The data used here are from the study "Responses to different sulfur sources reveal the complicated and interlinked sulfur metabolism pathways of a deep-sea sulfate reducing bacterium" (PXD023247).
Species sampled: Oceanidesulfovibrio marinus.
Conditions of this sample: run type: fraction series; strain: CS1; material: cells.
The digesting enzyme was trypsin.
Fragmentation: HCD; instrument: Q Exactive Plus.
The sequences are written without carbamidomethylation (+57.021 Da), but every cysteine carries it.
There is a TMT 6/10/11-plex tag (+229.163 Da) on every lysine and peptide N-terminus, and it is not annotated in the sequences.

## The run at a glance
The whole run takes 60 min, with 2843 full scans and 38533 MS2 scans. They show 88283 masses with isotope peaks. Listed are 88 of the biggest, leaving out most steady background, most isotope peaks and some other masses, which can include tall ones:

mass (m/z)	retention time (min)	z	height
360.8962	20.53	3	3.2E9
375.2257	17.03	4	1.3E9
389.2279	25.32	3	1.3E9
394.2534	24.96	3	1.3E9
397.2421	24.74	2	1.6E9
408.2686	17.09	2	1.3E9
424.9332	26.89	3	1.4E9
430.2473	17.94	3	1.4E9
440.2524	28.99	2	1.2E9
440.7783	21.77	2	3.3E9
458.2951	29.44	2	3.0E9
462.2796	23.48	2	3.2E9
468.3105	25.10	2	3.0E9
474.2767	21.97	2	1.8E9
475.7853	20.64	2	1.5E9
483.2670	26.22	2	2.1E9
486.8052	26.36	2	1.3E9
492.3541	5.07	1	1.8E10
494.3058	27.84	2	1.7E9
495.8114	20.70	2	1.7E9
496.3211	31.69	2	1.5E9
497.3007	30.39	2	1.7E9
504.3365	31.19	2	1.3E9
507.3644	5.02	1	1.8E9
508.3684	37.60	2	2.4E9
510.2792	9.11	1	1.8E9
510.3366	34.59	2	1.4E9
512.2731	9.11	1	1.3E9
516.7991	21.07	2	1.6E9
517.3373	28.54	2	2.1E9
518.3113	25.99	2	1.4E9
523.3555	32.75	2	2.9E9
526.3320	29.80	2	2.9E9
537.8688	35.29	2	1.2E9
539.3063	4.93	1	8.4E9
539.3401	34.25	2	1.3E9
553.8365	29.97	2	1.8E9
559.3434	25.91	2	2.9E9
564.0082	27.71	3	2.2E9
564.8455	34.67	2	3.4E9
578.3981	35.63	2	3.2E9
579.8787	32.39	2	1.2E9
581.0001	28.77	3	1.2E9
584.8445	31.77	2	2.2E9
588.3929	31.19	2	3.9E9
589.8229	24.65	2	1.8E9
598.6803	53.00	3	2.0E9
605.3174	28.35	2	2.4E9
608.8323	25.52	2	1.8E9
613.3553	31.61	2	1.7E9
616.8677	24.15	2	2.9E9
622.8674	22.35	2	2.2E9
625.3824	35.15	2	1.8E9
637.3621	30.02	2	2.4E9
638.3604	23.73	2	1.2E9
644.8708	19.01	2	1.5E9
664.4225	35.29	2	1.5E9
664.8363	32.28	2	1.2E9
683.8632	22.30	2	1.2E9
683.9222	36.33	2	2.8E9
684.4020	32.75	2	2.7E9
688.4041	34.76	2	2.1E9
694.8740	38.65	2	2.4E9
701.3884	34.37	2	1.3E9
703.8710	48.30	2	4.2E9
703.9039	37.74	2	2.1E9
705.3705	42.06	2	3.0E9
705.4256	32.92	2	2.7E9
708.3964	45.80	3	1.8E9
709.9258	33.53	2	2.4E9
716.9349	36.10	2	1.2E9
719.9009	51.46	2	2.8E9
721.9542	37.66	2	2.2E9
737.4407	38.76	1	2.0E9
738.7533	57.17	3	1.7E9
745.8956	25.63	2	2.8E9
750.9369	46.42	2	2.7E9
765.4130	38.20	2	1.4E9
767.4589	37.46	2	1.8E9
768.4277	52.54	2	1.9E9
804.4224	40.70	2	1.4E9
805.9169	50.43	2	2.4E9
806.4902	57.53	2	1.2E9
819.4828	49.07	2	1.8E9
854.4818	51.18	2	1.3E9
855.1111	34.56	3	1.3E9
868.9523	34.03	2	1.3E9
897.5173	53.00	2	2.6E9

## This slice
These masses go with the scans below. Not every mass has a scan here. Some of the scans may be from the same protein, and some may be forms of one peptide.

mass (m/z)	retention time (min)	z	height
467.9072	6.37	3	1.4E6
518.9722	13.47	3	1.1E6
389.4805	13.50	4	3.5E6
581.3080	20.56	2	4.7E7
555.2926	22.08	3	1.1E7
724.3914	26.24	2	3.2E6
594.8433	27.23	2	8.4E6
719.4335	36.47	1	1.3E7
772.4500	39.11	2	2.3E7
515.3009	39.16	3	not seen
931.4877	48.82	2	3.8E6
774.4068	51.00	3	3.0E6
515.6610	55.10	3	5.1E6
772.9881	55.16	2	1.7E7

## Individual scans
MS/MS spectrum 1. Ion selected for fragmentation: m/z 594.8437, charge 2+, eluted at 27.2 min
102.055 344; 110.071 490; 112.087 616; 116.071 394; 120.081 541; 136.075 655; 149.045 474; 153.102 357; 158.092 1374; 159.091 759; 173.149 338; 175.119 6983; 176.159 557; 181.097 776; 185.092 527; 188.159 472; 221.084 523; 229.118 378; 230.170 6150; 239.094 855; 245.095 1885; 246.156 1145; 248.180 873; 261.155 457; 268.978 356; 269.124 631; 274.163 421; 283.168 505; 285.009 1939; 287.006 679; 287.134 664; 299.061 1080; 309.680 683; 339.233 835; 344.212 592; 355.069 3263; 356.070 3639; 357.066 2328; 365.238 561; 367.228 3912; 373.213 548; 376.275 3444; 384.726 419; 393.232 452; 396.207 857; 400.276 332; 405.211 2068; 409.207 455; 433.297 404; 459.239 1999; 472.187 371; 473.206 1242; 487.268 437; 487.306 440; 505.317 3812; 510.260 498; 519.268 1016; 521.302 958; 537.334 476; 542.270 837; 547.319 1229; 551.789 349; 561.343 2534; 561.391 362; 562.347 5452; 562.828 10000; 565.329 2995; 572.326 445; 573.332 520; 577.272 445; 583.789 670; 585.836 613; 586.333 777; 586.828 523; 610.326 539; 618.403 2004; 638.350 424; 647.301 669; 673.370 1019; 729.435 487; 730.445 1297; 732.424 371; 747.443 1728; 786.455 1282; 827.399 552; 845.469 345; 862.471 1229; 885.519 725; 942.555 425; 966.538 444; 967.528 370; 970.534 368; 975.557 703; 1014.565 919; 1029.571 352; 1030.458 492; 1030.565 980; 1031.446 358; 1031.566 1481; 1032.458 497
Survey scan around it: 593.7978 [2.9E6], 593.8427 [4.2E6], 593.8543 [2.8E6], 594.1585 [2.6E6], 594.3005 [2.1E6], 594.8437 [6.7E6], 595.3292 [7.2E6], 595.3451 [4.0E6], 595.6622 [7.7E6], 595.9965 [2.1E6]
Call: NDLTLVER
Estimated confidence: secure
Alternative assignments: none
Source protein: Adenylate cyclase class-I N-terminal domain-containing protein (E8L03_13445, A0ABX6NIJ5)
Interpreted peaks:
  175.119 y1
  230.170 whole tag
  459.239 b2
  158.092 y1-NH3
  730.445 y6
  786.455 b5
  673.370 b4
  1014.565 b7
  586.333 prec-NH3++
  885.519 b6
  287.134 y2-NH3
  112.087 Imm-R-NH3
  585.836 prec-H2O++
  344.212 b1
  572.326 b3
  845.469 y7
  102.055 Imm-E
Probably mixed in: HPTPM[Oxidation]LDELEK (3+), giving y1 376.275, y2 505.317, b3 565.329, y3 618.403, y4 747.443, y5 862.471, y6 975.557

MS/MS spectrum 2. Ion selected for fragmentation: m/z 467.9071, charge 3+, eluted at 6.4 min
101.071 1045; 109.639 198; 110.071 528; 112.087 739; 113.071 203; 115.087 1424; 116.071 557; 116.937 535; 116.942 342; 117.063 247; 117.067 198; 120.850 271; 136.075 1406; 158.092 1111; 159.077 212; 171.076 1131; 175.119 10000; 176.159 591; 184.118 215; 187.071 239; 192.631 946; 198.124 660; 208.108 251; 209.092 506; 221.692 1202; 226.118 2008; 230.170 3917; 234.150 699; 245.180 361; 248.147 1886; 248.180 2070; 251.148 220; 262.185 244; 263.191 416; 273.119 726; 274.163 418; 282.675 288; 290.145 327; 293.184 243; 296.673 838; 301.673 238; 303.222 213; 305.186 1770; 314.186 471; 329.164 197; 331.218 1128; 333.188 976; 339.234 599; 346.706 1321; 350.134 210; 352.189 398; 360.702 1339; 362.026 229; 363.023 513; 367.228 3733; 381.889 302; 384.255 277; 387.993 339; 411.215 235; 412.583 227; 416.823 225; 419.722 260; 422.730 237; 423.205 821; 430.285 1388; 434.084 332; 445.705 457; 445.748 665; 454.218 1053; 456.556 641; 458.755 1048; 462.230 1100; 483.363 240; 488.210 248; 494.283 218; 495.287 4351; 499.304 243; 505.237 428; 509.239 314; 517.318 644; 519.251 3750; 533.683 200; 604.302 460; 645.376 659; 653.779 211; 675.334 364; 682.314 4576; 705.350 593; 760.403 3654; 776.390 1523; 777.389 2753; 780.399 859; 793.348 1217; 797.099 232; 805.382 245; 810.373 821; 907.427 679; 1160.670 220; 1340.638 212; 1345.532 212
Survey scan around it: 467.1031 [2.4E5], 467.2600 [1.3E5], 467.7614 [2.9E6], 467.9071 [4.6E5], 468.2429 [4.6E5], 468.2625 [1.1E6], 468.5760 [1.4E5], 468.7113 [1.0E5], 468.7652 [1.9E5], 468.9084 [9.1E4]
Call: unassigned

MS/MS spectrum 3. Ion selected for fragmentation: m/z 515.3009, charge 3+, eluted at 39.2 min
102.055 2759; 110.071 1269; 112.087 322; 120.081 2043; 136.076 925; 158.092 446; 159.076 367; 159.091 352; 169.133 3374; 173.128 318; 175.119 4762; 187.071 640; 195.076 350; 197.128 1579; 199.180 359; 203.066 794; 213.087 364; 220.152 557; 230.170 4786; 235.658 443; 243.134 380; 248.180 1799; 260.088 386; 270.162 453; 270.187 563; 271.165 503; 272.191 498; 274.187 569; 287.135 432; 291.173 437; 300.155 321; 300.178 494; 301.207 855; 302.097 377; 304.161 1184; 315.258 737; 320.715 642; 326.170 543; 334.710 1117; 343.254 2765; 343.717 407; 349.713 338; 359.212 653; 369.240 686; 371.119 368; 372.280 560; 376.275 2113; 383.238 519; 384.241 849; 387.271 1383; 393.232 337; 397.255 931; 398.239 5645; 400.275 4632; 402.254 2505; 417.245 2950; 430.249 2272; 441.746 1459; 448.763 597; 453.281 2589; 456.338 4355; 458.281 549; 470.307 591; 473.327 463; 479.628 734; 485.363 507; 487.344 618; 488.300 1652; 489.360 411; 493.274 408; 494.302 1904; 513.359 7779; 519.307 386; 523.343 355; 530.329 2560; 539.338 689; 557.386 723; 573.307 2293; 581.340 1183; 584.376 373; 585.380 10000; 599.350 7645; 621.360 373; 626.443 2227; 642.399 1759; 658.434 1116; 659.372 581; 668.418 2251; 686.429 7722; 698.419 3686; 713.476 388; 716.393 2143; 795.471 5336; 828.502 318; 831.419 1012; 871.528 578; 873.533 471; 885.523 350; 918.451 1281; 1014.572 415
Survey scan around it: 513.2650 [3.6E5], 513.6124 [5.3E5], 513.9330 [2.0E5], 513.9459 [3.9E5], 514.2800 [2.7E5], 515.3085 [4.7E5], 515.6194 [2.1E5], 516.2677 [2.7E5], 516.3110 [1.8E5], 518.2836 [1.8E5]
Call: AVILSDGEIIER
Estimated confidence: secure
Alternative assignments: none
Source protein: Sigma-54-dependent Fis family transcriptional regulator (DQK91_03110, A0A6P1ZKK7)
Interpreted peaks:
  513.359 b3
  230.170 whole tag
  175.119 y1
  400.275 b2
  417.245 y3
  102.055 Imm-E
  530.329 y4
  626.443 b4
  716.393 y6
  918.451 y8
  304.161 y2
  831.419 y7
  301.207 b1
  659.372 y5
  372.280 a2
  485.363 a3
  158.092 y1-NH3
  287.135 y2-NH3
  1014.572 b8
  713.476 b5
  260.088 int. SDG
  302.097 int. DGE
  885.523 b7
  112.087 Imm-R-NH3
  300.155 int. GEI
  828.502 b6

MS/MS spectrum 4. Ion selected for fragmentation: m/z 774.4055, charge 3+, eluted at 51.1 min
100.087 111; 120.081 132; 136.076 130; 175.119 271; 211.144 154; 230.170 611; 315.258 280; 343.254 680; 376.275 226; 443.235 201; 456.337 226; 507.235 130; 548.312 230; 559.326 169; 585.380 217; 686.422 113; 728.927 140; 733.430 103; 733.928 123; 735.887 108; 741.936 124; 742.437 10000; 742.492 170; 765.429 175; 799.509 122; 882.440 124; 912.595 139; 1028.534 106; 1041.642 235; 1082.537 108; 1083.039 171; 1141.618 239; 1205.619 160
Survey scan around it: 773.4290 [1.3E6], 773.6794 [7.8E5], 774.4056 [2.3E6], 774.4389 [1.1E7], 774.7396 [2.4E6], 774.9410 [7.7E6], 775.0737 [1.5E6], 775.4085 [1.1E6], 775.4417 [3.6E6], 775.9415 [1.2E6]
Call: LTDYEYPDAEIAEALK with a sodium ion in place of a proton (+21.982 Da); the site is not settled
Estimated confidence: uncertain
Alternative assignments: LPGGHGQAGHIYGQNGPYLR (outside chance)
The fragments do not clearly separate these candidates.
Source protein: Tryptophan synthase beta chain (trpB, A0ABX6NIE9), if the peptide is right
Interpreted peaks, taking the likeliest candidate:
  343.254 b1
  230.170 whole tag
  315.258 a1
  548.312 y8++
  376.275 y1
  559.326 b3
  136.076 Imm-Y
  735.887 y11++

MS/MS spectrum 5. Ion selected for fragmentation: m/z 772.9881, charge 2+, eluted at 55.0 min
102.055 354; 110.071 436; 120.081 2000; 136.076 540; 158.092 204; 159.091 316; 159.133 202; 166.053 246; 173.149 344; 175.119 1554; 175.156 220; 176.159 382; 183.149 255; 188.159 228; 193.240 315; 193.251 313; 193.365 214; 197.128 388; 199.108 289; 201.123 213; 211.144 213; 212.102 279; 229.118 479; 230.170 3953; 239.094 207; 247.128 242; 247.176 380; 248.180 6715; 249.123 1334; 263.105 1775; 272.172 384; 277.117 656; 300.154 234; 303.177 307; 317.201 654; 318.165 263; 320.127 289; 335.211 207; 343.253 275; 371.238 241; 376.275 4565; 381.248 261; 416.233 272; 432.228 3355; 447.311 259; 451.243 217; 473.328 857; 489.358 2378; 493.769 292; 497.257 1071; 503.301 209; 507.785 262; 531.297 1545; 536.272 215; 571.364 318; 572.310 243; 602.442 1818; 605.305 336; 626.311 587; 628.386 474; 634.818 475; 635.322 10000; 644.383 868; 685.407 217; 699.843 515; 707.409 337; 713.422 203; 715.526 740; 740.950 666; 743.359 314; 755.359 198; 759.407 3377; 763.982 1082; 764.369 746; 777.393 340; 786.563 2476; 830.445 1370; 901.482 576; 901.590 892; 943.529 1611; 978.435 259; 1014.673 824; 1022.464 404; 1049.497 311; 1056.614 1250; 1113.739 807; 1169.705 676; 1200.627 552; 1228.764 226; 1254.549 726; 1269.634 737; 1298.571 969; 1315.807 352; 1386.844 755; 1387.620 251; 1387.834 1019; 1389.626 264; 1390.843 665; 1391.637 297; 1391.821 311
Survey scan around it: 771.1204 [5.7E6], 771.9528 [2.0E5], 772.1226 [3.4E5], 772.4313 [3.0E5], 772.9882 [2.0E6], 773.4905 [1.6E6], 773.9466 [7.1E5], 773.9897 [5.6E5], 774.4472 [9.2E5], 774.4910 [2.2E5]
Call: SDVLDAIILK
Estimated confidence: secure
Alternative assignments: none
Source protein: FRG domain-containing protein (E8L03_11360, A0ABX6NFW3)
Interpreted peaks:
  376.275 y1
  230.170 whole tag
  759.407 b5
  432.228 b2
  786.563 y5
  489.358 y2
  602.442 y3
  943.529 b7
  531.297 b3
  830.445 b6
  1056.614 b8
  763.982 prec-H2O++
  901.590 y6
  644.383 b4
  1014.673 y7
  1113.739 y8
  715.526 y4
  1169.705 b9
  317.201 b1
  300.154 int. LDA
  1228.764 y9
  503.301 a3

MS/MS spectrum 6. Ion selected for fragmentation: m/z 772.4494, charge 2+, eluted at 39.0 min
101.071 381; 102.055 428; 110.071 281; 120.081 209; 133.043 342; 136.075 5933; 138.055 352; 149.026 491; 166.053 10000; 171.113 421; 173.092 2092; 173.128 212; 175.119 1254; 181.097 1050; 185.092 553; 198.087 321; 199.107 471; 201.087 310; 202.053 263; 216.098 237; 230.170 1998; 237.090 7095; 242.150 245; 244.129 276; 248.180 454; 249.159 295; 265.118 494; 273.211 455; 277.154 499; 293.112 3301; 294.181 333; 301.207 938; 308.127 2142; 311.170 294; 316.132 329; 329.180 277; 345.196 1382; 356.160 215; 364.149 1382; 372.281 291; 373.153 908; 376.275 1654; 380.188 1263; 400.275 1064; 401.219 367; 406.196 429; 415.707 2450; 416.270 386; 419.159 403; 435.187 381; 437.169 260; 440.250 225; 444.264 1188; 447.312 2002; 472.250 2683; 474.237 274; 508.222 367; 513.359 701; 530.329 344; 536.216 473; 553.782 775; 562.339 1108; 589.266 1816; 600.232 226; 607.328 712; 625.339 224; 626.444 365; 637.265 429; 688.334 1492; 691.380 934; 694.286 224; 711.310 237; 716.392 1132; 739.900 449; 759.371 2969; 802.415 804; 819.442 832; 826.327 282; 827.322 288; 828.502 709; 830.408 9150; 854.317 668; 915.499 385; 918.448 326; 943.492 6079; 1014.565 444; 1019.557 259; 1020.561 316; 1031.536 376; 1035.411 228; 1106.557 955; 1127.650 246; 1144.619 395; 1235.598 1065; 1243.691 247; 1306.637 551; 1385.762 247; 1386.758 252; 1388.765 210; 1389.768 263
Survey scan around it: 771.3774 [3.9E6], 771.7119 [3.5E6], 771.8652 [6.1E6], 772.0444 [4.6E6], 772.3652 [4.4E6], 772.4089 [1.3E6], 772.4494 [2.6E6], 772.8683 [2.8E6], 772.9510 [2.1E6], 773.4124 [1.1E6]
Same neutral mass as scan 3, at another charge and at about the same time. The peaks in common include scan 3's b3, b4, b6, b8, y1, y4, y6 and y8.
Call: AVILSDGEIIER
Estimated confidence: probable
Alternative assignments: none
Source protein: Sigma-54-dependent Fis family transcriptional regulator (DQK91_03110, A0A6P1ZKK7)
Interpreted peaks:
  230.170 whole tag
  175.119 y1
  716.392 y6
  400.275 b2
  301.207 b1
  828.502 b6
  513.359 b3
  273.211 a1
  1014.565 b8
  102.055 Imm-E
  1144.619 y10
  1031.536 y9
  626.444 b4
  530.329 y4
  918.448 y8
  372.281 a2
  1243.691 y11
  1127.650 b9
Probably mixed in: DEDVAAIYEAAM[Oxidation] (2+), giving y1 166.053, y2 237.090, y3 308.127, y4 437.169, b2 474.237, b3 589.266, y5 600.232, b4 688.334, b5 759.371, b6 830.408, b7 943.492, b8 1106.557, b9 1235.598, b10 1306.637

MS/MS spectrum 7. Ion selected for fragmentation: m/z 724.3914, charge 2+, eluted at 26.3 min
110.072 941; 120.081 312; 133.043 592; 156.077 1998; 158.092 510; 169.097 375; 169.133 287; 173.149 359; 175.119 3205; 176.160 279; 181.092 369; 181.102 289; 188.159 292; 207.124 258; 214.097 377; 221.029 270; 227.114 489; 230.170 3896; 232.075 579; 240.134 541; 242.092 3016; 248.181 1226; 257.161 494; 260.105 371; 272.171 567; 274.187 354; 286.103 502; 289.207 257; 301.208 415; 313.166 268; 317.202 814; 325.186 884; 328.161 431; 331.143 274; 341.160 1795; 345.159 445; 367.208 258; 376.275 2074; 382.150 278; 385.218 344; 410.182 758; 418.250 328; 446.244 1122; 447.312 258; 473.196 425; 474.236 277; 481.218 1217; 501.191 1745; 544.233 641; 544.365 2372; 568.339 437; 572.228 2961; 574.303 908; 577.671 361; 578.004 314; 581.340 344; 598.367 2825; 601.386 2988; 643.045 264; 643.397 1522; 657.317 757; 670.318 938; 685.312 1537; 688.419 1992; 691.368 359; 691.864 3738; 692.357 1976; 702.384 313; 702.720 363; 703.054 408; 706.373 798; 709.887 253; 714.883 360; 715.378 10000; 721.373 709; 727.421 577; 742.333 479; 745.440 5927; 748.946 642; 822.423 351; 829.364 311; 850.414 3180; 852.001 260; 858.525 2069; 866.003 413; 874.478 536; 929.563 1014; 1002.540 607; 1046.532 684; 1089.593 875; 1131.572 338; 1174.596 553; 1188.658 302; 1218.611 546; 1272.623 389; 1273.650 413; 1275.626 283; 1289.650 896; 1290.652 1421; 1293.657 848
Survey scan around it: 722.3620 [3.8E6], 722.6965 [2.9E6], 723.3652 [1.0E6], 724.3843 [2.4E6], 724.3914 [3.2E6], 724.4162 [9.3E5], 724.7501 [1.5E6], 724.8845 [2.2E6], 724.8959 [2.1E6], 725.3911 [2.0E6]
Call: SEQFEPVQVR
Estimated confidence: secure
Alternative assignments: none
Source protein: histidine kinase (E8L03_00475, A0ABX6NCF4)
Interpreted peaks:
  715.378 prec-H2O++
  230.170 whole tag
  175.119 y1
  850.414 b5
  598.367 y5
  446.244 b2
  574.303 b3
  325.186 int. PVQ
  317.202 b1
  721.373 b4
  1046.532 b7
  1002.540 y8
  1174.596 b8
  874.478 y7
  158.092 y1-NH3
  257.161 y2-NH3
  1273.650 b9
  274.187 y2
  822.423 a5
  385.218 y3-NH3
  581.340 y5-NH3
  1131.572 y9
  418.250 a2
  120.081 Imm-F
  289.207 a1

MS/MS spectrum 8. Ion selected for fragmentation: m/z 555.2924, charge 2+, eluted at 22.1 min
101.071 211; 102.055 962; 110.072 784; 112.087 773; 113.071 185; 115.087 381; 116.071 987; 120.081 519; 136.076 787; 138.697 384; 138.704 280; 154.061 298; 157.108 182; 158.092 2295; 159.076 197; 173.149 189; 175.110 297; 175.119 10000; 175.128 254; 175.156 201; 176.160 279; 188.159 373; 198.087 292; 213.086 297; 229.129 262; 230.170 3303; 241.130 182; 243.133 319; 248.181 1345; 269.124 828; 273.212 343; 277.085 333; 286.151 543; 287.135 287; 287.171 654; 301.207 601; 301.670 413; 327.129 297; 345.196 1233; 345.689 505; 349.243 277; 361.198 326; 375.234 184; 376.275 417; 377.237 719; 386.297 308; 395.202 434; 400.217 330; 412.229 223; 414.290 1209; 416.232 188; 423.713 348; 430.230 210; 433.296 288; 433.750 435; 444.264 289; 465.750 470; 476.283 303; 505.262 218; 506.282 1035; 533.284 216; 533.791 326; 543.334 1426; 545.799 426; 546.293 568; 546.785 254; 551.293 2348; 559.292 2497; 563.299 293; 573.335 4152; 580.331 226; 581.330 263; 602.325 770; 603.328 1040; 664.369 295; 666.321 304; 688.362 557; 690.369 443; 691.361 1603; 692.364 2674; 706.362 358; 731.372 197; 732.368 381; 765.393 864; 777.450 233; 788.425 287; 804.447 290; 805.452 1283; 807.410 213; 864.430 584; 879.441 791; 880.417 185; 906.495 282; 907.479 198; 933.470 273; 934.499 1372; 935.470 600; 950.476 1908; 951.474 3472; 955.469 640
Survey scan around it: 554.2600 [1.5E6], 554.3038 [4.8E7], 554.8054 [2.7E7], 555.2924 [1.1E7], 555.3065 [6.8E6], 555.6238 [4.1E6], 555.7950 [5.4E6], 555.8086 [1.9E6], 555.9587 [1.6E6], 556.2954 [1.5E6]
Call: DVDFTGAR
Estimated confidence: secure
Alternative assignments: none
Source protein: Adenylate cyclase class-I N-terminal domain-containing protein (E8L03_13445, A0ABX6NIJ5)
Interpreted peaks:
  175.119 y1
  230.170 whole tag
  559.292 b3
  551.293 y5
  158.092 y1-NH3
  345.196 b1
  765.393 y7
  112.087 Imm-R-NH3
  935.470 b7
  864.430 b6
  546.293 prec-H2O++
  286.151 y3-NH3
  120.081 Imm-F
  706.362 b4
  666.321 y6
  444.264 b2
  229.129 y2-NH3
  546.785 prec-NH3++
  533.284 y5-H2O
  807.410 b5
  157.108 y1-H2O
Probably mixed in: AIEM[Oxidation]GGTADPTSIR (3+), giving y3 375.234, b2 414.290, y4 476.283, b3 543.334, y5 573.335, y6 688.362, b4 690.369

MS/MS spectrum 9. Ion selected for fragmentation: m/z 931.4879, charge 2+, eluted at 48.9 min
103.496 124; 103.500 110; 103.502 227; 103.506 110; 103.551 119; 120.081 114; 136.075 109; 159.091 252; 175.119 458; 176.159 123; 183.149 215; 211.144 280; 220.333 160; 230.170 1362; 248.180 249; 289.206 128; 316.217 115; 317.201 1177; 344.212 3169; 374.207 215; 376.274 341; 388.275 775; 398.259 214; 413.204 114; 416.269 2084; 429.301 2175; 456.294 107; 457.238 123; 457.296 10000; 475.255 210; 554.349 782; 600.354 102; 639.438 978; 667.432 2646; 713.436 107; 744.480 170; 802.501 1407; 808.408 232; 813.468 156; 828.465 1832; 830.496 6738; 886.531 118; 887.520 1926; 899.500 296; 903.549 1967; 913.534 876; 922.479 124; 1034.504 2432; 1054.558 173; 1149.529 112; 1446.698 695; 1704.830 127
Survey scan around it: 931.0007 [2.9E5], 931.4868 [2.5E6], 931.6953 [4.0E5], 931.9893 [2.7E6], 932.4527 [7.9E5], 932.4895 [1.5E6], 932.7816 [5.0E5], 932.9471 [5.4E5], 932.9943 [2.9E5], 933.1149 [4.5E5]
Call: SVPSLDPEWFTQAR
Estimated confidence: secure
Alternative assignments: none
Source protein: histidine kinase (E8L03_00475, A0ABX6NCF4)
Interpreted peaks:
  1034.504 y8
  416.269 b2
  828.465 b6
  230.170 whole tag
  317.201 b1
  388.275 a2
  1446.698 y12
  175.119 y1
  159.091 Imm-W
  808.408 y6
  398.259 b2-H2O
  1054.558 b8
  289.206 a1
  922.479 prec-H2O++
  413.204 int. PSLD
  120.081 Imm-F
  1149.529 y9
  713.436 b5
  600.354 b4

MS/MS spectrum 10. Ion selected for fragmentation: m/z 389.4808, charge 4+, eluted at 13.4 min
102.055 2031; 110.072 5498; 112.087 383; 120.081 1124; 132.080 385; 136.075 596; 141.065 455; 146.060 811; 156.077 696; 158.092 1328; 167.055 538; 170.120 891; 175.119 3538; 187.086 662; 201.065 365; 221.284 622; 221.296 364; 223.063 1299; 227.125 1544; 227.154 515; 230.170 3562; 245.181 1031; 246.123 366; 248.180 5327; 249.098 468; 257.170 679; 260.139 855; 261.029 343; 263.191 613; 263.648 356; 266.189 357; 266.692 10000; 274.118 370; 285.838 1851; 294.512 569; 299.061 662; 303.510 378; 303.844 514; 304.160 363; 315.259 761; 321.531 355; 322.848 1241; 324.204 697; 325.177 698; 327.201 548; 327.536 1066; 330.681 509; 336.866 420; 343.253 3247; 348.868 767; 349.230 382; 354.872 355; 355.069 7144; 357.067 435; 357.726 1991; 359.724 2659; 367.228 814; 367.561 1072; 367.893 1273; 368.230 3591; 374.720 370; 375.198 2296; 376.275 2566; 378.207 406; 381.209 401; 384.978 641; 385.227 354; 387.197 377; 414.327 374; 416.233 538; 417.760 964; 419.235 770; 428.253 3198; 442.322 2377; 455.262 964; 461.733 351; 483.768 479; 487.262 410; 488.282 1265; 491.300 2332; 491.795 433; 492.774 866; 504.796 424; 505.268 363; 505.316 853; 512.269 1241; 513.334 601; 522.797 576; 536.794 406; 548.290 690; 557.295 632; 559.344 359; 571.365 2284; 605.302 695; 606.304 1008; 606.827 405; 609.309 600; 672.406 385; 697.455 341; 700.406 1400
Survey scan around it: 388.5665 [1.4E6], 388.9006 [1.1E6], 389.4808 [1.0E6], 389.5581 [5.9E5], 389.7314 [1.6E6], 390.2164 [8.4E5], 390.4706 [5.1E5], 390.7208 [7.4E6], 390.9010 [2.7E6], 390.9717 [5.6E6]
Call: LVEEHADKR
Estimated confidence: secure
Alternative assignments: none
Source protein: Glycosyltransferase RgtA/B/C/D-like domain-containing protein (E8L03_14885, A0ABX6NKA7)
Interpreted peaks:
  266.692 y2++
  110.072 Imm-H
  230.170 whole tag
  175.119 y1
  343.253 b1
  428.253 y5++
  359.724 y4++
  442.322 b2
  571.365 b3
  102.055 Imm-E
  285.838 y5+++
  700.406 b4
  158.092 y1-NH3
  512.269 b7++
  492.774 y6++
  419.235 b5++
  315.259 a1
  324.204 y3++
  548.290 y7-H2O++
  384.978 prec-H2O++++
  557.295 y7++
  483.768 y6-H2O++
  606.827 y8++
  112.087 Imm-R-NH3
  414.327 a2
  385.227 prec-NH3++++

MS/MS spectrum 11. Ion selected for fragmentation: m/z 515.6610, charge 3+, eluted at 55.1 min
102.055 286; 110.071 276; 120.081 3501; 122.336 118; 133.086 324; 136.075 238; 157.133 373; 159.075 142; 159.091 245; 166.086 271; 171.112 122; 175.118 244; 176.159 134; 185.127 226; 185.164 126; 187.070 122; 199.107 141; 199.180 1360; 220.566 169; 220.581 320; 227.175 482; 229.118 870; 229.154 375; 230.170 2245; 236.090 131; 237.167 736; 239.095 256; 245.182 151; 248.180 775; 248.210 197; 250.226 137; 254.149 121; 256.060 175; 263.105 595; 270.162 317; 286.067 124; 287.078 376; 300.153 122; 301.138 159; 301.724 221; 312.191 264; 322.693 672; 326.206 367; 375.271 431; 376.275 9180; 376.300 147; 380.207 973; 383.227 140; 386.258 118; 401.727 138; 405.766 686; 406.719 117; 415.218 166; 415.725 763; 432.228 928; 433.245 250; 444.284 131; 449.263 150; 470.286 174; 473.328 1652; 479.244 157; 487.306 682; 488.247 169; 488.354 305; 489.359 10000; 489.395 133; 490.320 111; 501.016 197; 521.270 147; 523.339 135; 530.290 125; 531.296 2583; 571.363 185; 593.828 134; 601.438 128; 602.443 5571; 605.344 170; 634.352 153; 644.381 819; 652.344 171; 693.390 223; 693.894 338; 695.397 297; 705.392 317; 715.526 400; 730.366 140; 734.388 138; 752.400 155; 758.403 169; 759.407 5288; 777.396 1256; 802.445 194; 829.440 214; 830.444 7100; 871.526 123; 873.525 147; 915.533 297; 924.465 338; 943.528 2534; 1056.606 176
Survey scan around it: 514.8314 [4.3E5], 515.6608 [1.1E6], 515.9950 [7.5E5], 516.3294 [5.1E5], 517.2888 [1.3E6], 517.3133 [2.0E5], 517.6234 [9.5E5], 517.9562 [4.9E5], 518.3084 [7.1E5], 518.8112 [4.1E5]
The same neutral mass as scan 5, in a different charge state and at about the same time. Recurring here: that scan's b5, b6, b7, b8, y1, y2, y3 and y4.
Call: SDVLDAIILK
Estimated confidence: secure
Alternative assignments: none
Source protein: FRG domain-containing protein (E8L03_11360, A0ABX6NFW3)
Interpreted peaks:
  489.359 y2
  376.275 y1
  830.444 b6
  602.443 y3
  759.407 b5
  531.296 b3
  943.528 b7
  230.170 whole tag
  199.180 int. II-CO
  432.228 b2
  229.118 int. LD
  644.381 b4
  227.175 int. II
  715.526 y4
  157.133 int. AI-CO
  915.533 a7
  185.127 int. AI
  301.724 y3++
  802.445 a6
  1056.606 b8
  245.182 y2++
  159.075 int. DA-CO
  300.153 int. LDA
  187.070 int. DA

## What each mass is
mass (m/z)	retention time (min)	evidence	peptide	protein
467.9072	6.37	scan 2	not assigned	-
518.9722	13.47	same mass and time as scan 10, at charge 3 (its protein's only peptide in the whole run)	LVEEHADKR	Glycosyltransferase RgtA/B/C/D-like domain-containing protein (A0ABX6NKA7) (rests on one peptide)
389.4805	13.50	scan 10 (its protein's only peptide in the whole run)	LVEEHADKR	Glycosyltransferase RgtA/B/C/D-like domain-containing protein (A0ABX6NKA7) (rests on one peptide)
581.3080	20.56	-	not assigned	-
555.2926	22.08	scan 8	DVDFTGAR	Adenylate cyclase class-I N-terminal domain-containing protein (A0ABX6NIJ5)
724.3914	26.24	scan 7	SEQFEPVQVR	histidine kinase (A0ABX6NCF4)
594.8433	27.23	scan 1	NDLTLVER	Adenylate cyclase class-I N-terminal domain-containing protein (A0ABX6NIJ5)
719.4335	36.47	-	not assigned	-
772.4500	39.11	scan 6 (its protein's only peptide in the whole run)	AVILSDGEIIER	Sigma-54-dependent Fis family transcriptional regulator (A0A6P1ZKK7) (rests on one peptide)
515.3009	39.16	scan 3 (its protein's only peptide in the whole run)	AVILSDGEIIER	Sigma-54-dependent Fis family transcriptional regulator (A0A6P1ZKK7) (rests on one peptide)
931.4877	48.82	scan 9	SVPSLDPEWFTQAR	histidine kinase (A0ABX6NCF4)
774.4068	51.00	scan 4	LTDYEYPDAEIAEALK plus a sodium ion in place of a proton (+21.982 Da), site not determined (only a guess)	trpB, if the peptide is right
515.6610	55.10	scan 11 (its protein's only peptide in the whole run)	SDVLDAIILK	FRG domain-containing protein (A0ABX6NFW3) (rests on one peptide)
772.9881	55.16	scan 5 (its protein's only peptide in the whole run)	SDVLDAIILK	FRG domain-containing protein (A0ABX6NFW3) (rests on one peptide)

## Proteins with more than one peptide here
- Scans 1 and 8: 2 peptides of Adenylate cyclase class-I N-terminal domain-containing protein (E8L03_13445, A0ABX6NIJ5). These scans cover residues 470-477 and 720-727 of its 1300 residues.
- Scans 7 and 9: 2 peptides of histidine kinase (E8L03_00475, A0ABX6NCF4). These scans cover residues 110-123 and 505-514 of its 671 residues.